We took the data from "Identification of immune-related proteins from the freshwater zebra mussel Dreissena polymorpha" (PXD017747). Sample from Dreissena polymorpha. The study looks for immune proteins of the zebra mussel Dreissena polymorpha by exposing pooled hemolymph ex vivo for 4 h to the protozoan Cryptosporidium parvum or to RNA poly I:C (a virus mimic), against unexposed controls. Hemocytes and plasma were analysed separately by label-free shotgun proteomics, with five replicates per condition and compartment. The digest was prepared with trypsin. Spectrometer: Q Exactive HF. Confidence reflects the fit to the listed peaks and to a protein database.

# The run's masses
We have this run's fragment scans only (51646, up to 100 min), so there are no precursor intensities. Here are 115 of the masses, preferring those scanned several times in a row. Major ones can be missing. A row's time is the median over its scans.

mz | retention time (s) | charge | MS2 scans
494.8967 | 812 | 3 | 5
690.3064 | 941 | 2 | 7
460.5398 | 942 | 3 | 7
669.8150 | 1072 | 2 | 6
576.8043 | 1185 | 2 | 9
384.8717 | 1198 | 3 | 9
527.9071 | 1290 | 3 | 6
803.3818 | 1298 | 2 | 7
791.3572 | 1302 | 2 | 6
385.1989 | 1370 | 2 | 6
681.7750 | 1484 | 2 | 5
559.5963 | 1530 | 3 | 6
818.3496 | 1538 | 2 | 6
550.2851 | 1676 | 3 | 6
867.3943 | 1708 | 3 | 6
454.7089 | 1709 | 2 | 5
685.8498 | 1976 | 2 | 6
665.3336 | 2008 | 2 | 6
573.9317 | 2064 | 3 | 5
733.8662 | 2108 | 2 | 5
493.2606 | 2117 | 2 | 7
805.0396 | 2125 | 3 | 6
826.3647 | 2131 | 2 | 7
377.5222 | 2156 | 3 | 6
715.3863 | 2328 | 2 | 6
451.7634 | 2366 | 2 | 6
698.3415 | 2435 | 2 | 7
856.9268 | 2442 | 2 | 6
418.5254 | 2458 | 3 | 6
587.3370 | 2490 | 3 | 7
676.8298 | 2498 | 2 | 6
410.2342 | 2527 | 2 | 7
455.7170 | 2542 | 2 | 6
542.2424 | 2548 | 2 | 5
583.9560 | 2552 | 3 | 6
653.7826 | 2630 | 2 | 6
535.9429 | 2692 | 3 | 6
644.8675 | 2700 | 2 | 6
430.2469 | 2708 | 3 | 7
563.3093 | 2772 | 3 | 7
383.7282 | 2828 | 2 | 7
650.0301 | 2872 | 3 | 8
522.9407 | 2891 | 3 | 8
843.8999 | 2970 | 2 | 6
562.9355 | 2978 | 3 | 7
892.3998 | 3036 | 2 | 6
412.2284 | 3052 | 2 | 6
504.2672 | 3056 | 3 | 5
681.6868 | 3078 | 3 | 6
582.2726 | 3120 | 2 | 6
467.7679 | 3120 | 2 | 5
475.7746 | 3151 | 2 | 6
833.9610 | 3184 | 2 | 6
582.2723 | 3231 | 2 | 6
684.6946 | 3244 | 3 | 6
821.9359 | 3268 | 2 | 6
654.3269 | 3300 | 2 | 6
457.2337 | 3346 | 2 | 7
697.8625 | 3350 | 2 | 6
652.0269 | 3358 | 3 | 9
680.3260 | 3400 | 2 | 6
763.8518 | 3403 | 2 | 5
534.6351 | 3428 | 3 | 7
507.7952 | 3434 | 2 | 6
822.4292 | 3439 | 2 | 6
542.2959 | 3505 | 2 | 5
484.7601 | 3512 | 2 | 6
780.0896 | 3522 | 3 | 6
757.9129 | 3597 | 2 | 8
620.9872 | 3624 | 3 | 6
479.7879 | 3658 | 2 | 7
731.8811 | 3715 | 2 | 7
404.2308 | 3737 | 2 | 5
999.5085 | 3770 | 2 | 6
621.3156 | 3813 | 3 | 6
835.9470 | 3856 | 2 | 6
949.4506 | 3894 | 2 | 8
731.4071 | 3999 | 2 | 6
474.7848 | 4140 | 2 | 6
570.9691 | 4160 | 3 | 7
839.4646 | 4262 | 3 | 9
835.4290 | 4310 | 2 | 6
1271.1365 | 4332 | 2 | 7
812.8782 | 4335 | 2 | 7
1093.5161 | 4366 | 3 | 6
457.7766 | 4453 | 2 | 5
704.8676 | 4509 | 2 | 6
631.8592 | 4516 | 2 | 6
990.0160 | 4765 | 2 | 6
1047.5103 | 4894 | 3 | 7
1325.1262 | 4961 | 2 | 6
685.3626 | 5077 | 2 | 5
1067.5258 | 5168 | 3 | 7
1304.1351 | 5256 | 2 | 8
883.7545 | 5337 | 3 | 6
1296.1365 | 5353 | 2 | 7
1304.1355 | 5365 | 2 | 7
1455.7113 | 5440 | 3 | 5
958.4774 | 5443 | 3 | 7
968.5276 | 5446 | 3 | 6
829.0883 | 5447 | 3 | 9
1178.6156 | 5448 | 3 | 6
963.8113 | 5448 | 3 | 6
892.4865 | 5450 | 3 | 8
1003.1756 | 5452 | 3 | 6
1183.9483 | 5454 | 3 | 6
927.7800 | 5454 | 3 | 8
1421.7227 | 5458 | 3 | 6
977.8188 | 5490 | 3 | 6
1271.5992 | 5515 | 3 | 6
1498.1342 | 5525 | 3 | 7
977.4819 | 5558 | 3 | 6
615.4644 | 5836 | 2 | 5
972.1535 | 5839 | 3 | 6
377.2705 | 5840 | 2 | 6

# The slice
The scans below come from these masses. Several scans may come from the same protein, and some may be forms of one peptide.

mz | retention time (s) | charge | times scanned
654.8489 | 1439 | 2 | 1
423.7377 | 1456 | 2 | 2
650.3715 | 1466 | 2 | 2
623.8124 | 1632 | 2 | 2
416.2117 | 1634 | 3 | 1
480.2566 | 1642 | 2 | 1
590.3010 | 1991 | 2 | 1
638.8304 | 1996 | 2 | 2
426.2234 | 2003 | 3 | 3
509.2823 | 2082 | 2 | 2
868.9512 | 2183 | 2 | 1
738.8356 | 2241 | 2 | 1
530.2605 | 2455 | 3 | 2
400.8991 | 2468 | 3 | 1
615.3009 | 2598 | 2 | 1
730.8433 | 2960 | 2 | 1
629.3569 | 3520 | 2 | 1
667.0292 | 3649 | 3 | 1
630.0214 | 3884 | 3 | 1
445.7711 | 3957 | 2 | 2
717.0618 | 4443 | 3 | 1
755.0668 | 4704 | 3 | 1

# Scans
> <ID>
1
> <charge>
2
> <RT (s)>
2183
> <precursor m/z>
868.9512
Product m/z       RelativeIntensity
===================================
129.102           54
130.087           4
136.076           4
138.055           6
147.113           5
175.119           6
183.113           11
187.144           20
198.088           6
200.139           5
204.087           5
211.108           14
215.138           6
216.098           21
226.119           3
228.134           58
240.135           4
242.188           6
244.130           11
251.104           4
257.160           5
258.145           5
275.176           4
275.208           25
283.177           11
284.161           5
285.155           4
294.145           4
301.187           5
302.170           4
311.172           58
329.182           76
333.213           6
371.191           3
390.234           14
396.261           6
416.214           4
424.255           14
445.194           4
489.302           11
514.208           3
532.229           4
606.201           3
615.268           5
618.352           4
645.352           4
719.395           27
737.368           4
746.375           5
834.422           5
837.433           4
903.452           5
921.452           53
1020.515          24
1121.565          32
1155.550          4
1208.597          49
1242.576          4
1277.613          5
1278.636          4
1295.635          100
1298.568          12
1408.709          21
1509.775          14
Suggested sequence: LNTLSSTVSDTEVDKK (very high)
What each peak is:
129.102	y1-H2O
130.087	y1-NH3
147.113	y1
187.144	int. TL-CO
198.088	int. NT-H2O
200.139	a2
211.108	b2-NH3
215.138	int. TL
216.098	int. NT
228.134	b2
244.130	int. DK
275.208	y2
284.161	int. TLS-H2O
301.187	a3
302.170	int. TLS
311.172	b3-H2O
329.182	b3
390.234	y3
416.214	int. NTLS
424.255	b4-H2O
445.194	int. DTEV
489.302	y4
618.352	y5
719.395	y6
746.375	y14-H2O²⁺
834.422	y7
903.452	y8-H2O
921.452	y8
1020.515	y9
1121.565	y10
1208.597	y11
1277.613	y12-H2O
1295.635	y12
1408.709	y13
1509.775	y14

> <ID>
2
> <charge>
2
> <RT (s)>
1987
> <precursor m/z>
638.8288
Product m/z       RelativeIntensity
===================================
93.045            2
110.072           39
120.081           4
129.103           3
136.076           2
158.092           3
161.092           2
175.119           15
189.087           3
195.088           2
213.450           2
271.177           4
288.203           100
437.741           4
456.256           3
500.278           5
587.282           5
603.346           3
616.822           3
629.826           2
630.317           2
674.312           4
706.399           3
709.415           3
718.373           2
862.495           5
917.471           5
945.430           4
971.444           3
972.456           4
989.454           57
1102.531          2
Suggested sequence: TSVDRDISDIR (very high)
What each peak is:
158.092	y1-NH3
161.092	a2
175.119	y1
189.087	b2
271.177	y2-NH3
288.203	y2
437.741	y7²⁺
603.346	y5
629.826	p-H2O²⁺
630.317	p-NH3²⁺
674.312	b6
718.373	y6
971.444	b9-H2O
989.454	b9
1102.531	b10

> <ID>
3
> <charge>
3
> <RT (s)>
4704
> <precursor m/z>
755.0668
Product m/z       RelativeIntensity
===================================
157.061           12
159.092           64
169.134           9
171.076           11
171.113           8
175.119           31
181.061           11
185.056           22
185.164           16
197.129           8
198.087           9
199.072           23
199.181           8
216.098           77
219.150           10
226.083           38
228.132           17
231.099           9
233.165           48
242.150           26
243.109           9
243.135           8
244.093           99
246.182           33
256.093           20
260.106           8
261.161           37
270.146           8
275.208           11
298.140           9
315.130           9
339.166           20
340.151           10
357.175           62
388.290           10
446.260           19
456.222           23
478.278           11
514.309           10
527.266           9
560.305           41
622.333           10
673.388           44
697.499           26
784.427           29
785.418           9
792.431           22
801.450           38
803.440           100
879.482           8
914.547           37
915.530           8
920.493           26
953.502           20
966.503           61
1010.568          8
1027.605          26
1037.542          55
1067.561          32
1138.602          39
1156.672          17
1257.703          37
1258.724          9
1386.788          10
Suggested sequence: NELMQNFKTELLQLNAEVK as its M+1 isotope (very high)
What each peak is:
216.098	a2
226.083	b2-H2O
228.132	int. LN
231.099	int. TE
242.150	int. LQ
243.109	int. QN
243.135	int. EL
244.093	b2
246.182	y2
260.106	int. MQ
315.130	int. NAE
339.166	b3-H2O
340.151	b3-NH3
357.175	b3
446.260	y4
514.309	y9²⁺
560.305	y5
673.388	y6
784.427	y7-NH3
801.450	y7
879.482	y15-NH3²⁺
914.547	y8
953.502	y16²⁺
1010.568	y9-NH3
1027.605	y9
1156.672	y10
1257.703	y11

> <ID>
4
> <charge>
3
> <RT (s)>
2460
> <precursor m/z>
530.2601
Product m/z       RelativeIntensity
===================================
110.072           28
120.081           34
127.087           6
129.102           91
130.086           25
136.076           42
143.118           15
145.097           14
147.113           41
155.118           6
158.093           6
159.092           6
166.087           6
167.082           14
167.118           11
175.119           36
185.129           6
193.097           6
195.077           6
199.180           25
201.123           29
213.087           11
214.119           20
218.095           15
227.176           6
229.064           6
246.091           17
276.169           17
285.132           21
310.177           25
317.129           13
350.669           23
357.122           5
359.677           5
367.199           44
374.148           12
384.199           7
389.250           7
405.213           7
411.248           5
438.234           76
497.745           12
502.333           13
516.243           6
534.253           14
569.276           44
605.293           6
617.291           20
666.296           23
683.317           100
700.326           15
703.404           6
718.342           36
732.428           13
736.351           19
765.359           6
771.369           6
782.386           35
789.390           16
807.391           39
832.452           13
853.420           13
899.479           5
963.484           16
Suggested sequence: KFEETTAVNMAGYK (very high)
What each peak is:
120.081	immonium F
129.102	y1-H2O
130.086	y1-NH3
136.076	immonium Y
147.113	y1
214.119	int. VN
218.095	int. NM-CO
246.091	int. NM
276.169	b2
310.177	y2
317.129	int. NMA
359.677	b6-H2O²⁺
367.199	y3
374.148	int. NMAG
405.213	b3
438.234	y4
516.243	b4-H2O
534.253	b4
569.276	y5
617.291	b5-H2O
666.296	y6-NH3
683.317	y6
718.342	b6-H2O
736.351	b6
765.359	y7-NH3
782.386	y7
789.390	b7-H2O
807.391	b7
853.420	y8

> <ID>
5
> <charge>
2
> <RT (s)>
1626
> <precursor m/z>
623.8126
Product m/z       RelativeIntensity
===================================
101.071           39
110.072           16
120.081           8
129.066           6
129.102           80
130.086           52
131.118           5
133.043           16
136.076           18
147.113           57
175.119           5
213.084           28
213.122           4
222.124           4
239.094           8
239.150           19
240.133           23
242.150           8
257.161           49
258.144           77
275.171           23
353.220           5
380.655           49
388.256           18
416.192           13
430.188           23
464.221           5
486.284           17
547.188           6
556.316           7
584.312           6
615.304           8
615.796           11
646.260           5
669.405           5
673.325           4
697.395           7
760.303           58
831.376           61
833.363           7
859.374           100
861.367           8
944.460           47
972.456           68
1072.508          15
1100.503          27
Suggested sequence: C(cam)DDRVNVLQK (very high)
What each peak is:
101.071	immonium Q
129.102	y1-H2O
130.086	y1-NH3
133.043	a1
147.113	y1
242.150	int. LQ
257.161	y2-H2O
258.144	y2-NH3
275.171	y2
380.655	b6²⁺
388.256	y3
430.188	b7²⁺
486.284	y8²⁺
547.188	b4
615.304	p-NH3²⁺
646.260	b5
760.303	b6
831.376	a7
859.374	b7
944.460	a8
972.456	b8
1100.503	b9

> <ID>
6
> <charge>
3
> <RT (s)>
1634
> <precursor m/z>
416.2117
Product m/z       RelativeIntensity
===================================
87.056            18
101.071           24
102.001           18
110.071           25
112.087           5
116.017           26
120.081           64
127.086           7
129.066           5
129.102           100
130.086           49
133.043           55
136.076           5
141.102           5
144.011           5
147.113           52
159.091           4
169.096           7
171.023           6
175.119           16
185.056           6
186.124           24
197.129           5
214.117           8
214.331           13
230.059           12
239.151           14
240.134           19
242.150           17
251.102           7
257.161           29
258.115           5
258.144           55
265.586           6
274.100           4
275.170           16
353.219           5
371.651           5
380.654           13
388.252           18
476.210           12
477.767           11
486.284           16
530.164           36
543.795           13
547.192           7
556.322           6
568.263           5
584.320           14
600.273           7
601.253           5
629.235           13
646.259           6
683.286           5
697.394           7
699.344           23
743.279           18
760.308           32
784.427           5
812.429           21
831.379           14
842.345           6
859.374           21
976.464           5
Same neutral mass as scan 5, in a different charge state and at about the same time. The peaks in common include that scan's b5, b6, b6²⁺, b7, y1, y2, y3 and y8²⁺.
Suggested sequence: C(cam)DDRVNVLQK (very high)
What each peak is:
87.056	immonium N
101.071	immonium Q
112.087	immonium R-NH3
129.102	y1-H2O
130.086	y1-NH3
133.043	a1
147.113	y1
186.124	int. VN-CO
214.117	int. VN
242.150	int. LQ
257.161	y2-H2O
258.144	y2-NH3
265.586	b4-NH3²⁺
274.100	b4²⁺
275.170	y2
371.651	b6-H2O²⁺
380.654	b6²⁺
388.252	y3
477.767	y8-NH3²⁺
486.284	y8²⁺
530.164	b4-NH3
543.795	y9²⁺
547.192	b4
629.235	b5-NH3
646.259	b5
743.279	b6-NH3
760.308	b6
831.379	a7
842.345	b7-NH3
859.374	b7

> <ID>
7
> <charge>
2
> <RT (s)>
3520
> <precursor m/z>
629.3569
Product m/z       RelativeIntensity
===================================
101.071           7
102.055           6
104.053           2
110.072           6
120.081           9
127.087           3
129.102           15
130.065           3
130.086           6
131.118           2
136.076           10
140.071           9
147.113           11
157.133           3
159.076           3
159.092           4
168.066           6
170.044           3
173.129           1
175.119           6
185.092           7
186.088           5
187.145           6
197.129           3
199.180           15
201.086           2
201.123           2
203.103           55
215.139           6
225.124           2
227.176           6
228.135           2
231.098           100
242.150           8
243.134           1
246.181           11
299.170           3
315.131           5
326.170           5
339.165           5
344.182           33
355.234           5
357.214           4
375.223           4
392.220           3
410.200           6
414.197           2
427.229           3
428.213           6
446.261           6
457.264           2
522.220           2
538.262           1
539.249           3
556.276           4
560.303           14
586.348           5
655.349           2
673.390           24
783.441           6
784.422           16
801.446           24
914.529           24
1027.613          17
Suggested sequence: TELLQLNAEVK (very high)
What each peak is:
101.071	immonium Q
102.055	immonium E
129.102	y1-H2O
130.086	y1-NH3
147.113	y1
186.088	int. NA
199.180	int. LL-CO
201.086	int. AE
203.103	a2
215.139	int. EL-CO
225.124	int. EL-H2O
227.176	int. LL
228.135	int. LN
231.098	b2
242.150	int. LQ
243.134	int. EL
246.181	y2
299.170	int. LNA
315.131	int. NAE
326.170	b3-H2O
344.182	b3
355.234	int. LLQ
357.214	y3-H2O
375.223	y3
392.220	y7-H2O²⁺
414.197	int. NAEV
427.229	int. QLNA
428.213	int. LNAE
446.261	y4
457.264	b4
560.303	y5
673.390	y6
783.441	y7-H2O
784.422	y7-NH3
801.446	y7
914.529	y8
1027.613	y9

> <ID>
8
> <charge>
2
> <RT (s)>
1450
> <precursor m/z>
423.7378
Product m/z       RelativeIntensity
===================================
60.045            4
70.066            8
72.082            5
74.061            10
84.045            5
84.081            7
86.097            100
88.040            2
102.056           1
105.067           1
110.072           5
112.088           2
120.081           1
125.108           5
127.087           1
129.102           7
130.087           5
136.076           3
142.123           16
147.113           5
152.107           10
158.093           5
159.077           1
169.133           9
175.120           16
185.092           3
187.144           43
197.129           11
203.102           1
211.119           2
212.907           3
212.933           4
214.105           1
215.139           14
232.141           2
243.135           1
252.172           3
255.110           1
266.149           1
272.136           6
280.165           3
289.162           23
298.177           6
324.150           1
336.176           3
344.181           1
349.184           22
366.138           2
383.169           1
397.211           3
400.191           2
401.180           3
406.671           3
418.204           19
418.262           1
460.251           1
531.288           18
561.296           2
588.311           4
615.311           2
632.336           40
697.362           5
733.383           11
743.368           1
Suggested sequence: LTTLENR (high)
What each peak is:
74.061	immonium T
84.045	immonium E-H2O
86.097	immonium L/I
102.056	immonium E
112.088	immonium R-NH3
158.093	y1-NH3
175.120	y1
185.092	int. TT-H2O
187.144	a2
197.129	b2-H2O
203.102	int. TT
215.139	b2
243.135	int. LE
266.149	y4²⁺
272.136	y2-NH3
289.162	y2
298.177	b3-H2O
344.181	int. TLE
400.191	y3-H2O
401.180	y3-NH3
418.204	y3
531.288	y4
615.311	y5-NH3
632.336	y5
733.383	y6

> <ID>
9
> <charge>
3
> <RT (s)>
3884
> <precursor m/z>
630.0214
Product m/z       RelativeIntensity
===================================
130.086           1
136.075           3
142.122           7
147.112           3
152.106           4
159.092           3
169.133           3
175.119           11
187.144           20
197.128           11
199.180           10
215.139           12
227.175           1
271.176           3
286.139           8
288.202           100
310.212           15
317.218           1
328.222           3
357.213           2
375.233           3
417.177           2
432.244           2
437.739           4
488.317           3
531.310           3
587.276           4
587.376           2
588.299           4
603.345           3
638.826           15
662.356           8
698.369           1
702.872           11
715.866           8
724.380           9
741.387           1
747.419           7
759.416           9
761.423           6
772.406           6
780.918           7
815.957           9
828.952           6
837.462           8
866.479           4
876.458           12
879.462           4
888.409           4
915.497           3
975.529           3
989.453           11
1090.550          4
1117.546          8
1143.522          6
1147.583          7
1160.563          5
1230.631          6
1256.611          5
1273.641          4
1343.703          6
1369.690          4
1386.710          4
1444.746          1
Compared with scan 2, this peptide measures about 611.40 Da heavier. Recurring here: scan 2's y1, y2, y5 and y7²⁺.
Suggested sequence: LTLIK(carb)TSVDRDISDIR (high)
What each peak is:
175.119	y1
187.144	a2
197.128	b2-H2O
199.180	int. LI-CO
215.139	b2
227.175	int. LI
271.176	y2-NH3
288.202	y2
310.212	b3-H2O
328.222	b3
437.739	y7²⁺
588.299	y10²⁺
603.345	y5
638.826	y11²⁺
715.866	y12-NH3²⁺
724.380	y12²⁺
772.406	y13-NH3²⁺
780.918	y13²⁺
828.952	y14-NH3²⁺
837.462	y14²⁺

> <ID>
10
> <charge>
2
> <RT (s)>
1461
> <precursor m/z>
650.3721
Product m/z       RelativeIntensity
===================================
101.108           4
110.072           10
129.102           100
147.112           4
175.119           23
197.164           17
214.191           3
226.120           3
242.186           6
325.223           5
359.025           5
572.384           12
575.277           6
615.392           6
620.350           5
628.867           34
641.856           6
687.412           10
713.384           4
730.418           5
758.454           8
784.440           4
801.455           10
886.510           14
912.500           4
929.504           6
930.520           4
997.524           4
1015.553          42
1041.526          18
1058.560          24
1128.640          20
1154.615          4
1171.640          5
Suggested sequence: KIEQADAK(carb)VVR (moderate)
What each peak is:
101.108	a1
175.119	y1
214.191	a2
242.186	b2
615.392	y5
641.856	p-NH3²⁺
730.418	y6
801.455	y7
1041.526	y9-NH3
1058.560	y9
1154.615	y10-NH3
1171.640	y10

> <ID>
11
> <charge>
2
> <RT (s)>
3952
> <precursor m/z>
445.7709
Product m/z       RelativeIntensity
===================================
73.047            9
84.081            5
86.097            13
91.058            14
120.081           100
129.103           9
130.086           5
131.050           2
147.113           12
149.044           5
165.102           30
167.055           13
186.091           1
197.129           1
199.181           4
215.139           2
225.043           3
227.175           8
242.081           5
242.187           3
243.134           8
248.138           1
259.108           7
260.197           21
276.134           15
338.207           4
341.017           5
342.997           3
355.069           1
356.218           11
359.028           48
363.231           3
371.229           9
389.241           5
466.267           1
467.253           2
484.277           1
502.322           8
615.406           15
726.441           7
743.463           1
Suggested sequence: FQILELK (high)
What each peak is:
84.081	immonium K-NH3
86.097	immonium L/I
120.081	immonium F
129.103	y1-H2O
130.086	y1-NH3
147.113	y1
199.181	int. IL-CO
215.139	int. LE-CO
227.175	int. IL
242.187	y2-H2O
243.134	int. LE
248.138	a2
259.108	b2-NH3
260.197	y2
276.134	b2
338.207	int. ILE-H2O
356.218	int. ILE
363.231	y6-H2O²⁺
371.229	y3-H2O
389.241	y3
484.277	int. QILE
502.322	y4
615.406	y5
726.441	y6-NH3
743.463	y6

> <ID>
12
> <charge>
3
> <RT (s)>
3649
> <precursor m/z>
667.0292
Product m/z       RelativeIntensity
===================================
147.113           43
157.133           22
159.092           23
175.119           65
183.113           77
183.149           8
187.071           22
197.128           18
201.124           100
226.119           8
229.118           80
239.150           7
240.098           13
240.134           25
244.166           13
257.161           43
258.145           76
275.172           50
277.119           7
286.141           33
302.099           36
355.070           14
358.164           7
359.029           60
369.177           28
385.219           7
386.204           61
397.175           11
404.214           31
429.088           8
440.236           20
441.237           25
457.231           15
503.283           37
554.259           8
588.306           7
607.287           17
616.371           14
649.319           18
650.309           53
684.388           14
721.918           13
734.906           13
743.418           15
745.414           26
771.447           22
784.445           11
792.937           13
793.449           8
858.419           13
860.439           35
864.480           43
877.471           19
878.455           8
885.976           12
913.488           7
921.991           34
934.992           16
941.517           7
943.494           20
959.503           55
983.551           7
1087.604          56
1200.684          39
Suggested sequence: LDGEVNK(carb)LKVDELVEQK (moderate)
What each peak is:
147.113	y1
187.071	int. GE
201.124	a2
229.118	b2
257.161	y2-H2O
258.145	a3
275.172	y2
286.141	b3
302.099	int. DGE
358.164	int. DEL
385.219	int. VNK(carb)
386.204	y3-H2O
397.175	b4-H2O
404.214	y3
457.231	int. VDEL
503.283	y4
616.371	y5
734.906	y12-NH3²⁺
743.418	y12²⁺
745.414	y6
784.445	y13-NH3²⁺
860.439	y7
877.471	y15-NH3²⁺
885.976	y15²⁺
934.992	y16-NH3²⁺
943.494	y16²⁺
959.503	y8
1087.604	y9
1200.684	y10

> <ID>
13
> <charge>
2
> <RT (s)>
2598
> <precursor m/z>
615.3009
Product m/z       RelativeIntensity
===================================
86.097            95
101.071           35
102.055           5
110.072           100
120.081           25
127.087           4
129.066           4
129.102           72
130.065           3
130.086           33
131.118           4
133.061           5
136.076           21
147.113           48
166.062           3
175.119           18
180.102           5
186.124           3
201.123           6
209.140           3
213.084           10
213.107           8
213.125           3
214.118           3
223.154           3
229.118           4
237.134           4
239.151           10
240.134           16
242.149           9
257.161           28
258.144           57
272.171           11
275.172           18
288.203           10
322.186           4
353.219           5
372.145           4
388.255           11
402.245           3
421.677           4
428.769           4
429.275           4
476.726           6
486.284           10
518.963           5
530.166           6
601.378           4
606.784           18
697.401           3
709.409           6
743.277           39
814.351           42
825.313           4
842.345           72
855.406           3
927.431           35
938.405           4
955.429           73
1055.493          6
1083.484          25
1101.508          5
Against scan 5, the neutral mass is about 17.02 Da lighter. Shared peaks include scan 5's y1, y2, y3 and y8²⁺. Moved by the same mass, divided by the ion's charge: that scan's b4 to 530.166, b6 to 743.277, b6²⁺ to 372.145, b7 to 842.345, b7²⁺ to 421.677.
Suggested sequence: C(pyrocam)DDRVNVLQK (moderate)
What each peak is:
86.097	immonium L/I
101.071	immonium Q
129.102	y1-H2O
130.086	y1-NH3
147.113	y1
186.124	int. VN-CO
214.118	int. VN
242.149	int. LQ
257.161	y2-H2O
258.144	y2-NH3
275.172	y2
372.145	b6²⁺
388.255	y3
421.677	b7²⁺
428.769	y7²⁺
486.284	y8²⁺
530.166	b4
606.784	p-NH3²⁺
743.277	b6
814.351	a7
825.313	b7-NH3
842.345	b7
927.431	a8
938.405	b8-NH3
955.429	b8
1055.493	a9
1083.484	b9

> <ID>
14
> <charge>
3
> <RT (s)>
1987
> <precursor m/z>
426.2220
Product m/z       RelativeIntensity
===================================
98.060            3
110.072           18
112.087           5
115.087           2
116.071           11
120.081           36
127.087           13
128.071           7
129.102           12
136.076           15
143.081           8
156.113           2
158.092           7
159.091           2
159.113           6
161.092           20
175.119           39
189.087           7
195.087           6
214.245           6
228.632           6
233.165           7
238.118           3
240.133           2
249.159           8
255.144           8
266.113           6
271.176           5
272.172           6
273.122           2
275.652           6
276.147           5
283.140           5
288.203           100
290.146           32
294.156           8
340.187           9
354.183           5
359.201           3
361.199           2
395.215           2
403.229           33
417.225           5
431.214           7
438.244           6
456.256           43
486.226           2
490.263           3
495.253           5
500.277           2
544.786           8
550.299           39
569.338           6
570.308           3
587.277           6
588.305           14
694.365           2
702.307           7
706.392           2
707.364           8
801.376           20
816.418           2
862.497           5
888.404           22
Same neutral mass as scan 2, in a different charge state and at about the same time. Shared peaks include scan 2's b2, y1 and y2.
Suggested sequence: TSVDRDISDIR (very high)
What each peak is:
112.087	immonium R-NH3
158.092	y1-NH3
161.092	a2
175.119	y1
189.087	b2
271.176	y2-NH3
288.203	y2
403.229	y3
486.226	b9-H2O²⁺
490.263	y4
495.253	y8²⁺
544.786	y9²⁺
588.305	y10²⁺

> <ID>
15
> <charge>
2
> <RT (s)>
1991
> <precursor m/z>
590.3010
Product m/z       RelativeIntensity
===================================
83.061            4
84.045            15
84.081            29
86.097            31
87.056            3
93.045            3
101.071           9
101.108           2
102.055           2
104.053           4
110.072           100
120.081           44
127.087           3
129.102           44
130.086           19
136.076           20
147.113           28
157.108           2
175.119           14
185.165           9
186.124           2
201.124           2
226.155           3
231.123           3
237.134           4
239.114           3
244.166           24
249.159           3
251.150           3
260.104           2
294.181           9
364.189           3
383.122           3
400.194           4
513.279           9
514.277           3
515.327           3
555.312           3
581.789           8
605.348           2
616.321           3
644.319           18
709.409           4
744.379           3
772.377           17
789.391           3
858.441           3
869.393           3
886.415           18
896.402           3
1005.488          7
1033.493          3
Suggested sequence: RNELMQNFK (very high)
What each peak is:
84.045	immonium E-H2O
84.081	immonium K-NH3
86.097	immonium L/I
87.056	immonium N
101.071	immonium Q
101.108	immonium K
102.055	immonium E
104.053	immonium M
120.081	immonium F
129.102	y1-H2O
130.086	y1-NH3
147.113	y1
294.181	y2
400.194	b3
513.279	b4
581.789	p-NH3²⁺
616.321	a5
644.319	b5
744.379	a6
772.377	b6
869.393	b7-NH3
886.415	b7
1005.488	y8-H2O
1033.493	b8

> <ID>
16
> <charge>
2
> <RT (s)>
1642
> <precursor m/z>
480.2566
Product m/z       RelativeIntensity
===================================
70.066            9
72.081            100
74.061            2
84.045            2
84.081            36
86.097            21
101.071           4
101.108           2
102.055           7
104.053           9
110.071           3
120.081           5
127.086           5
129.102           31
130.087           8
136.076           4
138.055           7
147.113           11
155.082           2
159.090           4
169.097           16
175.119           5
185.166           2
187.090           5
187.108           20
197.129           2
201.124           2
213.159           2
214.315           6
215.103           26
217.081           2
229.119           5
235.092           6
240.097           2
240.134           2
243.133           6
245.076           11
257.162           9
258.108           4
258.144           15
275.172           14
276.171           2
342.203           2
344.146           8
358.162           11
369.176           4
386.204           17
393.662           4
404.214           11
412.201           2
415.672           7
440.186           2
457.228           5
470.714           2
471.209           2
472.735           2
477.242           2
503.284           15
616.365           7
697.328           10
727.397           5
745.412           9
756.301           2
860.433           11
Suggested sequence: VDELVEQK (very high)
What each peak is:
72.081	immonium V
84.045	immonium E-H2O
84.081	immonium K-NH3
86.097	immonium L/I
101.071	immonium Q
101.108	immonium K
102.055	immonium E
129.102	y1-H2O
130.087	y1-NH3
147.113	y1
185.166	int. LV-CO
187.108	a2
201.124	int. VE-CO
213.159	int. LV
215.103	b2
217.081	int. DE-CO
229.119	int. VE
240.097	int. EQ-H2O
243.133	int. EL
245.076	int. DE
257.162	y2-H2O
258.108	int. EQ
258.144	y2-NH3
275.172	y2
342.203	int. ELV
344.146	b3
358.162	int. DEL
386.204	y3-H2O
404.214	y3
457.228	b4
503.284	y4
616.365	y5
727.397	y6-H2O
745.412	y6
860.433	y7

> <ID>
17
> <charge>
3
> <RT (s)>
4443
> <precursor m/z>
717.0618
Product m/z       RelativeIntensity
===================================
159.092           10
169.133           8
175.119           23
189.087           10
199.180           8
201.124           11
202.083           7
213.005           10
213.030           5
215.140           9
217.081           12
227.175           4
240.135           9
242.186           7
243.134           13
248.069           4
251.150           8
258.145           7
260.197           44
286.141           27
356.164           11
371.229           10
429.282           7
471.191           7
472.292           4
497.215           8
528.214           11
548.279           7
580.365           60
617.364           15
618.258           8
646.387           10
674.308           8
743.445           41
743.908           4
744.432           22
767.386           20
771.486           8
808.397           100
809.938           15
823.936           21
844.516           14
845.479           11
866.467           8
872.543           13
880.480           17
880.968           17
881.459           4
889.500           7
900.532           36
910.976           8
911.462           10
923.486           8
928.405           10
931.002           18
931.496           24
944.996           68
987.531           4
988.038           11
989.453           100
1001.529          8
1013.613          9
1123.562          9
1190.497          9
Suggested sequence: TSVDRDISDIRFQILELK as its M+1 isotope (very high)
What each peak is:
189.087	b2
242.186	y2-H2O
260.197	y2
371.229	y3-H2O
580.365	y9²⁺
674.308	b6
767.386	b13²⁺
823.936	b14²⁺
880.480	b15²⁺
931.002	y15²⁺
931.496	y15²⁺ M+1
944.996	b16²⁺
989.453	b9
1001.529	b17²⁺

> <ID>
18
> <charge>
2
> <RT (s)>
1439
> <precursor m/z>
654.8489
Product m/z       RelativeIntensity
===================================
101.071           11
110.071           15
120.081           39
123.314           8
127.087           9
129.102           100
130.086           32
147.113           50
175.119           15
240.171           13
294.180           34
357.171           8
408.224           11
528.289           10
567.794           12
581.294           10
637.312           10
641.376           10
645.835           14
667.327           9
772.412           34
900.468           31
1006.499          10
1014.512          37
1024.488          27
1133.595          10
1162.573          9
Suggested sequence: KRNELMQNFK as its M+1 isotope (very high)
What each peak is:
101.071	immonium Q
120.081	immonium F
129.102	y1-H2O
130.086	y1-NH3
147.113	y1
294.180	y2
408.224	y3
528.289	b4
581.294	b9²⁺
641.376	b5
645.835	p-NH3²⁺
667.327	y5
772.412	b6
900.468	b7
1014.512	b8
1162.573	y9-NH3

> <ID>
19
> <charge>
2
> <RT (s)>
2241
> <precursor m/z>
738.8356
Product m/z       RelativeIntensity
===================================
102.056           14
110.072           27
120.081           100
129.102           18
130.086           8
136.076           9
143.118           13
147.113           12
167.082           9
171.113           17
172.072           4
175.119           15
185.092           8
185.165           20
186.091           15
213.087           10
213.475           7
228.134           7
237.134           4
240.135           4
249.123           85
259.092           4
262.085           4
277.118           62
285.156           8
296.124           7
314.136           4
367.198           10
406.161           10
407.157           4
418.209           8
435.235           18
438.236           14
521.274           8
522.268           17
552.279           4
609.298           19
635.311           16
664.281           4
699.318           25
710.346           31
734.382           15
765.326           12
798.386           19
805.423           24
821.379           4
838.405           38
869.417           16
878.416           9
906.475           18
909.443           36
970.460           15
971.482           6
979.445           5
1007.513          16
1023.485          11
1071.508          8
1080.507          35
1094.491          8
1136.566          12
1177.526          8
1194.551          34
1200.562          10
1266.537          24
Compared with scan 4, the neutral mass is about 112.10 Da lighter. Recurring here: that scan's y1, y3 and y4.
Suggested sequence: FEETTAVNM(ox)AGYK (very high)
What each peak is:
102.056	immonium E
120.081	immonium F
129.102	y1-H2O
130.086	y1-NH3
136.076	immonium Y
147.113	y1
249.123	a2
277.118	b2
285.156	int. AVN
367.198	y3
406.161	b3
438.236	y4
521.274	y5-CH4SO
635.311	y6-CH4SO
699.318	y6
734.382	y7-CH4SO
798.386	y7
805.423	y8-CH4SO
869.417	y8
970.460	y9
1007.513	y10-CH4SO
1071.508	y10
1200.562	y11
Probable co-eluting peptide: IGINGNAQTSSPYR (2+, m/z 739.37): b2 171.113, y1 175.119, y3 435.235, y4 522.268, y5 609.298, y6 710.346, y7 838.405, y8 909.443, y9 1023.485, y10 1080.507, y11 1194.551

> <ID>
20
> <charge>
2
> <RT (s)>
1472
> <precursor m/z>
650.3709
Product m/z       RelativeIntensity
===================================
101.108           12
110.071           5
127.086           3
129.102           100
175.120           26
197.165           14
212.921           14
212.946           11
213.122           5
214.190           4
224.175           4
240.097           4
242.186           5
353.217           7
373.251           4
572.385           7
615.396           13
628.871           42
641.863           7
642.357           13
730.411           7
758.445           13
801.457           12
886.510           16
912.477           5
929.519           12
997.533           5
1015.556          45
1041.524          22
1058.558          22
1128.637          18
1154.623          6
Suggested sequence: KIEQADAK(carb)VVR (high)
What each peak is:
101.108	a1
175.120	y1
214.190	a2
224.175	b2-H2O
242.186	b2
353.217	b3-H2O
373.251	y3
615.396	y5
641.863	p-NH3²⁺
730.411	y6
801.457	y7
912.477	y8-NH3
929.519	y8
1041.524	y9-NH3
1058.558	y9
1154.623	y10-NH3

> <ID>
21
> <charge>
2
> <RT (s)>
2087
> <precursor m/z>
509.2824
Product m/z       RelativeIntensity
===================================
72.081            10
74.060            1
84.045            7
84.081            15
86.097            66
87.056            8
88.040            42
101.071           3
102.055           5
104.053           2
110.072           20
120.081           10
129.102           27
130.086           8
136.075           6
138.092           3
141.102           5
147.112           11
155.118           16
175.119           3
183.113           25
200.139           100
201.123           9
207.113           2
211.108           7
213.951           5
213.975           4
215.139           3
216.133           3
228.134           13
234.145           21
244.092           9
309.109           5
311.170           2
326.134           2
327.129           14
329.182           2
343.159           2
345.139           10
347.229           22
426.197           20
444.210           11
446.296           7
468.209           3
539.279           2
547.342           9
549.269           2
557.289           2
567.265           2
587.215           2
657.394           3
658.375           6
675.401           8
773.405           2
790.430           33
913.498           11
Suggested sequence: NLDQTVISK (very high)
What each peak is:
72.081	immonium V
74.060	immonium T
84.045	immonium Q-NH3
84.081	immonium K-NH3
86.097	immonium L/I
87.056	a1
88.040	immonium D
101.071	immonium Q
129.102	y1-H2O
130.086	y1-NH3
147.112	y1
183.113	int. TV-H2O
200.139	a2
201.123	int. TV
211.108	b2-NH3
215.139	y4-NH3²⁺
216.133	y2-H2O
228.134	b2
234.145	y2
244.092	int. DQ
311.170	int. QTV-H2O
326.134	b3-NH3
327.129	int. DQT-H2O
329.182	int. QTV
343.159	b3
345.139	int. DQT
347.229	y3
444.210	int. DQTV
446.296	y4
547.342	y5
657.394	y6-H2O
658.375	y6-NH3
675.401	y6
773.405	y7-NH3
790.430	y7

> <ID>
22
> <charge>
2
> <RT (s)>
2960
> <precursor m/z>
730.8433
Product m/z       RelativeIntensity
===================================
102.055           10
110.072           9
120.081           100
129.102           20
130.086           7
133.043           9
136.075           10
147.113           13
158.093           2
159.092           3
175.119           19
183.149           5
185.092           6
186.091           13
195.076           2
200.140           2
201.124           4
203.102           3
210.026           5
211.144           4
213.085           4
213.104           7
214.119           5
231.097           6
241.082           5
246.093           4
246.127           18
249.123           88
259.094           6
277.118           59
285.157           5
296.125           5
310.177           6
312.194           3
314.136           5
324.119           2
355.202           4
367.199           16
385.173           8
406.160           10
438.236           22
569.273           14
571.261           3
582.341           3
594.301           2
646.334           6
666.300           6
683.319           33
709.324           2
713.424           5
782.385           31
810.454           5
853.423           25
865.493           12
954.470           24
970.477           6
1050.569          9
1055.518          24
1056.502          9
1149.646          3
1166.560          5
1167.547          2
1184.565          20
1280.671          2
Against scan 19, this peptide measures about 15.98 Da lighter. Shared peaks include that scan's b2, b3, y1, y3 and y4. Shifted by that mass: that scan's y6 to 683.319, y7 to 782.385, y8 to 853.423, y9 to 954.470, y10 to 1055.518.
Suggested sequence: FEETTAVNMAGYK (very high)
What each peak is:
102.055	immonium E
120.081	immonium F
129.102	y1-H2O
130.086	y1-NH3
136.075	immonium Y
147.113	y1
185.092	int. TT-H2O
203.102	int. TT
213.085	int. ET-H2O
214.119	int. VN
231.097	int. ET
241.082	int. EE-H2O
246.093	int. NM
249.123	a2
259.094	int. EE
277.118	b2
285.157	int. AVN
310.177	y2
367.199	y3
406.160	b3
438.236	y4
569.273	y5
683.319	y6
782.385	y7
853.423	y8
954.470	y9
1055.518	y10
1166.560	y11-H2O
1184.565	y11

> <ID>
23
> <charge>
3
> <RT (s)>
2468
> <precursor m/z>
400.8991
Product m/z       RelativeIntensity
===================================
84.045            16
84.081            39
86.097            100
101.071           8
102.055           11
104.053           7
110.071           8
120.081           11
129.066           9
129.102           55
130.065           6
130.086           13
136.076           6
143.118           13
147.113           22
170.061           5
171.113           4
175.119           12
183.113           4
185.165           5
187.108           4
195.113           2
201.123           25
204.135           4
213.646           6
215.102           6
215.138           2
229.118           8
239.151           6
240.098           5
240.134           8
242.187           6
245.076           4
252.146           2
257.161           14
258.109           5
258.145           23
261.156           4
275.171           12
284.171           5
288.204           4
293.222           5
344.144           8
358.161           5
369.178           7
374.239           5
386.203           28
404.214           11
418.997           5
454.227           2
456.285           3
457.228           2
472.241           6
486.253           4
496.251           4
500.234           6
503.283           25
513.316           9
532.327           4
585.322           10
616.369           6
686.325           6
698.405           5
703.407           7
Against scan 16, this peptide measures about 241.18 Da heavier. Recurring here: scan 16's y1, y2, y3, y4 and y5. Shifted by that mass: that scan's b2 to 456.285 (b4 here), b3 to 585.322 (b5 here), b4 to 698.405 (b6 here).
Suggested sequence: LKVDELVEQK (very high)
What each peak is:
84.045	immonium E-H2O
84.081	immonium K-NH3
86.097	immonium L/I
101.071	immonium Q
102.055	immonium E
129.102	y1-H2O
130.086	y1-NH3
147.113	y1
242.187	b2
252.146	y4²⁺
257.161	y2-H2O
258.145	y2-NH3
275.171	y2
344.144	int. VDE
358.161	int. DEL
386.203	y3-H2O
404.214	y3
456.285	b4
457.228	int. VDEL
472.241	int. KVDE
486.253	y4-NH3
503.283	y4
585.322	b5
616.369	y5
698.405	b6

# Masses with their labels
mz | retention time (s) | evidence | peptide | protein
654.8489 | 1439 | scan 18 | KRNELMQNFK as its M+1 isotope | C-type lectin domain-containing protein (A0A9D4ENN9)
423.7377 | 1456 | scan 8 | LTTLENR | C-type lectin domain-containing protein (A0A9D4ENN9)
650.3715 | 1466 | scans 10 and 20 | KIEQADAK(carb)VVR | C-type lectin domain-containing protein (A0A9D4ENN9)
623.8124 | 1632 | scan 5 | C(cam)DDRVNVLQK | C-type lectin domain-containing protein (A0A9D4ENN9)
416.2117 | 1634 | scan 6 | C(cam)DDRVNVLQK | C-type lectin domain-containing protein (A0A9D4ENN9)
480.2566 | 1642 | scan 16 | VDELVEQK | C-type lectin domain-containing protein (A0A9D4ENN9)
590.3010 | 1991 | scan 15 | RNELMQNFK | C-type lectin domain-containing protein (A0A9D4ENN9)
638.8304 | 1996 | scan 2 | TSVDRDISDIR | C-type lectin domain-containing protein (A0A9D4ENN9)
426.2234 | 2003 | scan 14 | TSVDRDISDIR | C-type lectin domain-containing protein (A0A9D4ENN9)
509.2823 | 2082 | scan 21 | NLDQTVISK | C-type lectin domain-containing protein (A0A9D4ENN9)
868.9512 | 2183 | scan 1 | LNTLSSTVSDTEVDKK | C-type lectin domain-containing protein (A0A9D4ENN9)
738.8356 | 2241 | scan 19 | FEETTAVNM(ox)AGYK | C-type lectin domain-containing protein (A0A9D4ENN9)
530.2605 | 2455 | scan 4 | KFEETTAVNMAGYK | C-type lectin domain-containing protein (A0A9D4ENN9)
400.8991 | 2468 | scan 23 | LKVDELVEQK | C-type lectin domain-containing protein (A0A9D4ENN9)
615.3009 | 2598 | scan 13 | C(pyrocam)DDRVNVLQK (uncertain) | C-type lectin domain-containing protein (A0A9D4ENN9), if the peptide is right
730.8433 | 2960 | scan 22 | FEETTAVNMAGYK | C-type lectin domain-containing protein (A0A9D4ENN9)
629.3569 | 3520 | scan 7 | TELLQLNAEVK | C-type lectin domain-containing protein (A0A9D4ENN9)
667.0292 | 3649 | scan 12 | LDGEVNK(carb)LKVDELVEQK (uncertain) | C-type lectin domain-containing protein (A0A9D4ENN9), if the peptide is right
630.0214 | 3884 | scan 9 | LTLIK(carb)TSVDRDISDIR | C-type lectin domain-containing protein (A0A9D4ENN9)
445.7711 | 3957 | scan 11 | FQILELK | C-type lectin domain-containing protein (A0A9D4ENN9)
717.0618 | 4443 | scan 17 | TSVDRDISDIRFQILELK as its M+1 isotope | C-type lectin domain-containing protein (A0A9D4ENN9)
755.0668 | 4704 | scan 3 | NELMQNFKTELLQLNAEVK as its M+1 isotope | C-type lectin domain-containing protein (A0A9D4ENN9)

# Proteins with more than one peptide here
- Scans 1, 2, 3, 4, 5, 6, 7, 8, 9, 11, 14, 15, 16, 17, 18, 19, 20, 21, 22 and 23: 17 peptides of C-type lectin domain-containing protein (DPMN_160542, A0A9D4ENN9). These scans cover residues 35-57, 102-124, 190-200, 208-238, 241-264 and 276-284 of its 459 residues. Scans 10, 12 and 13 may belong here too.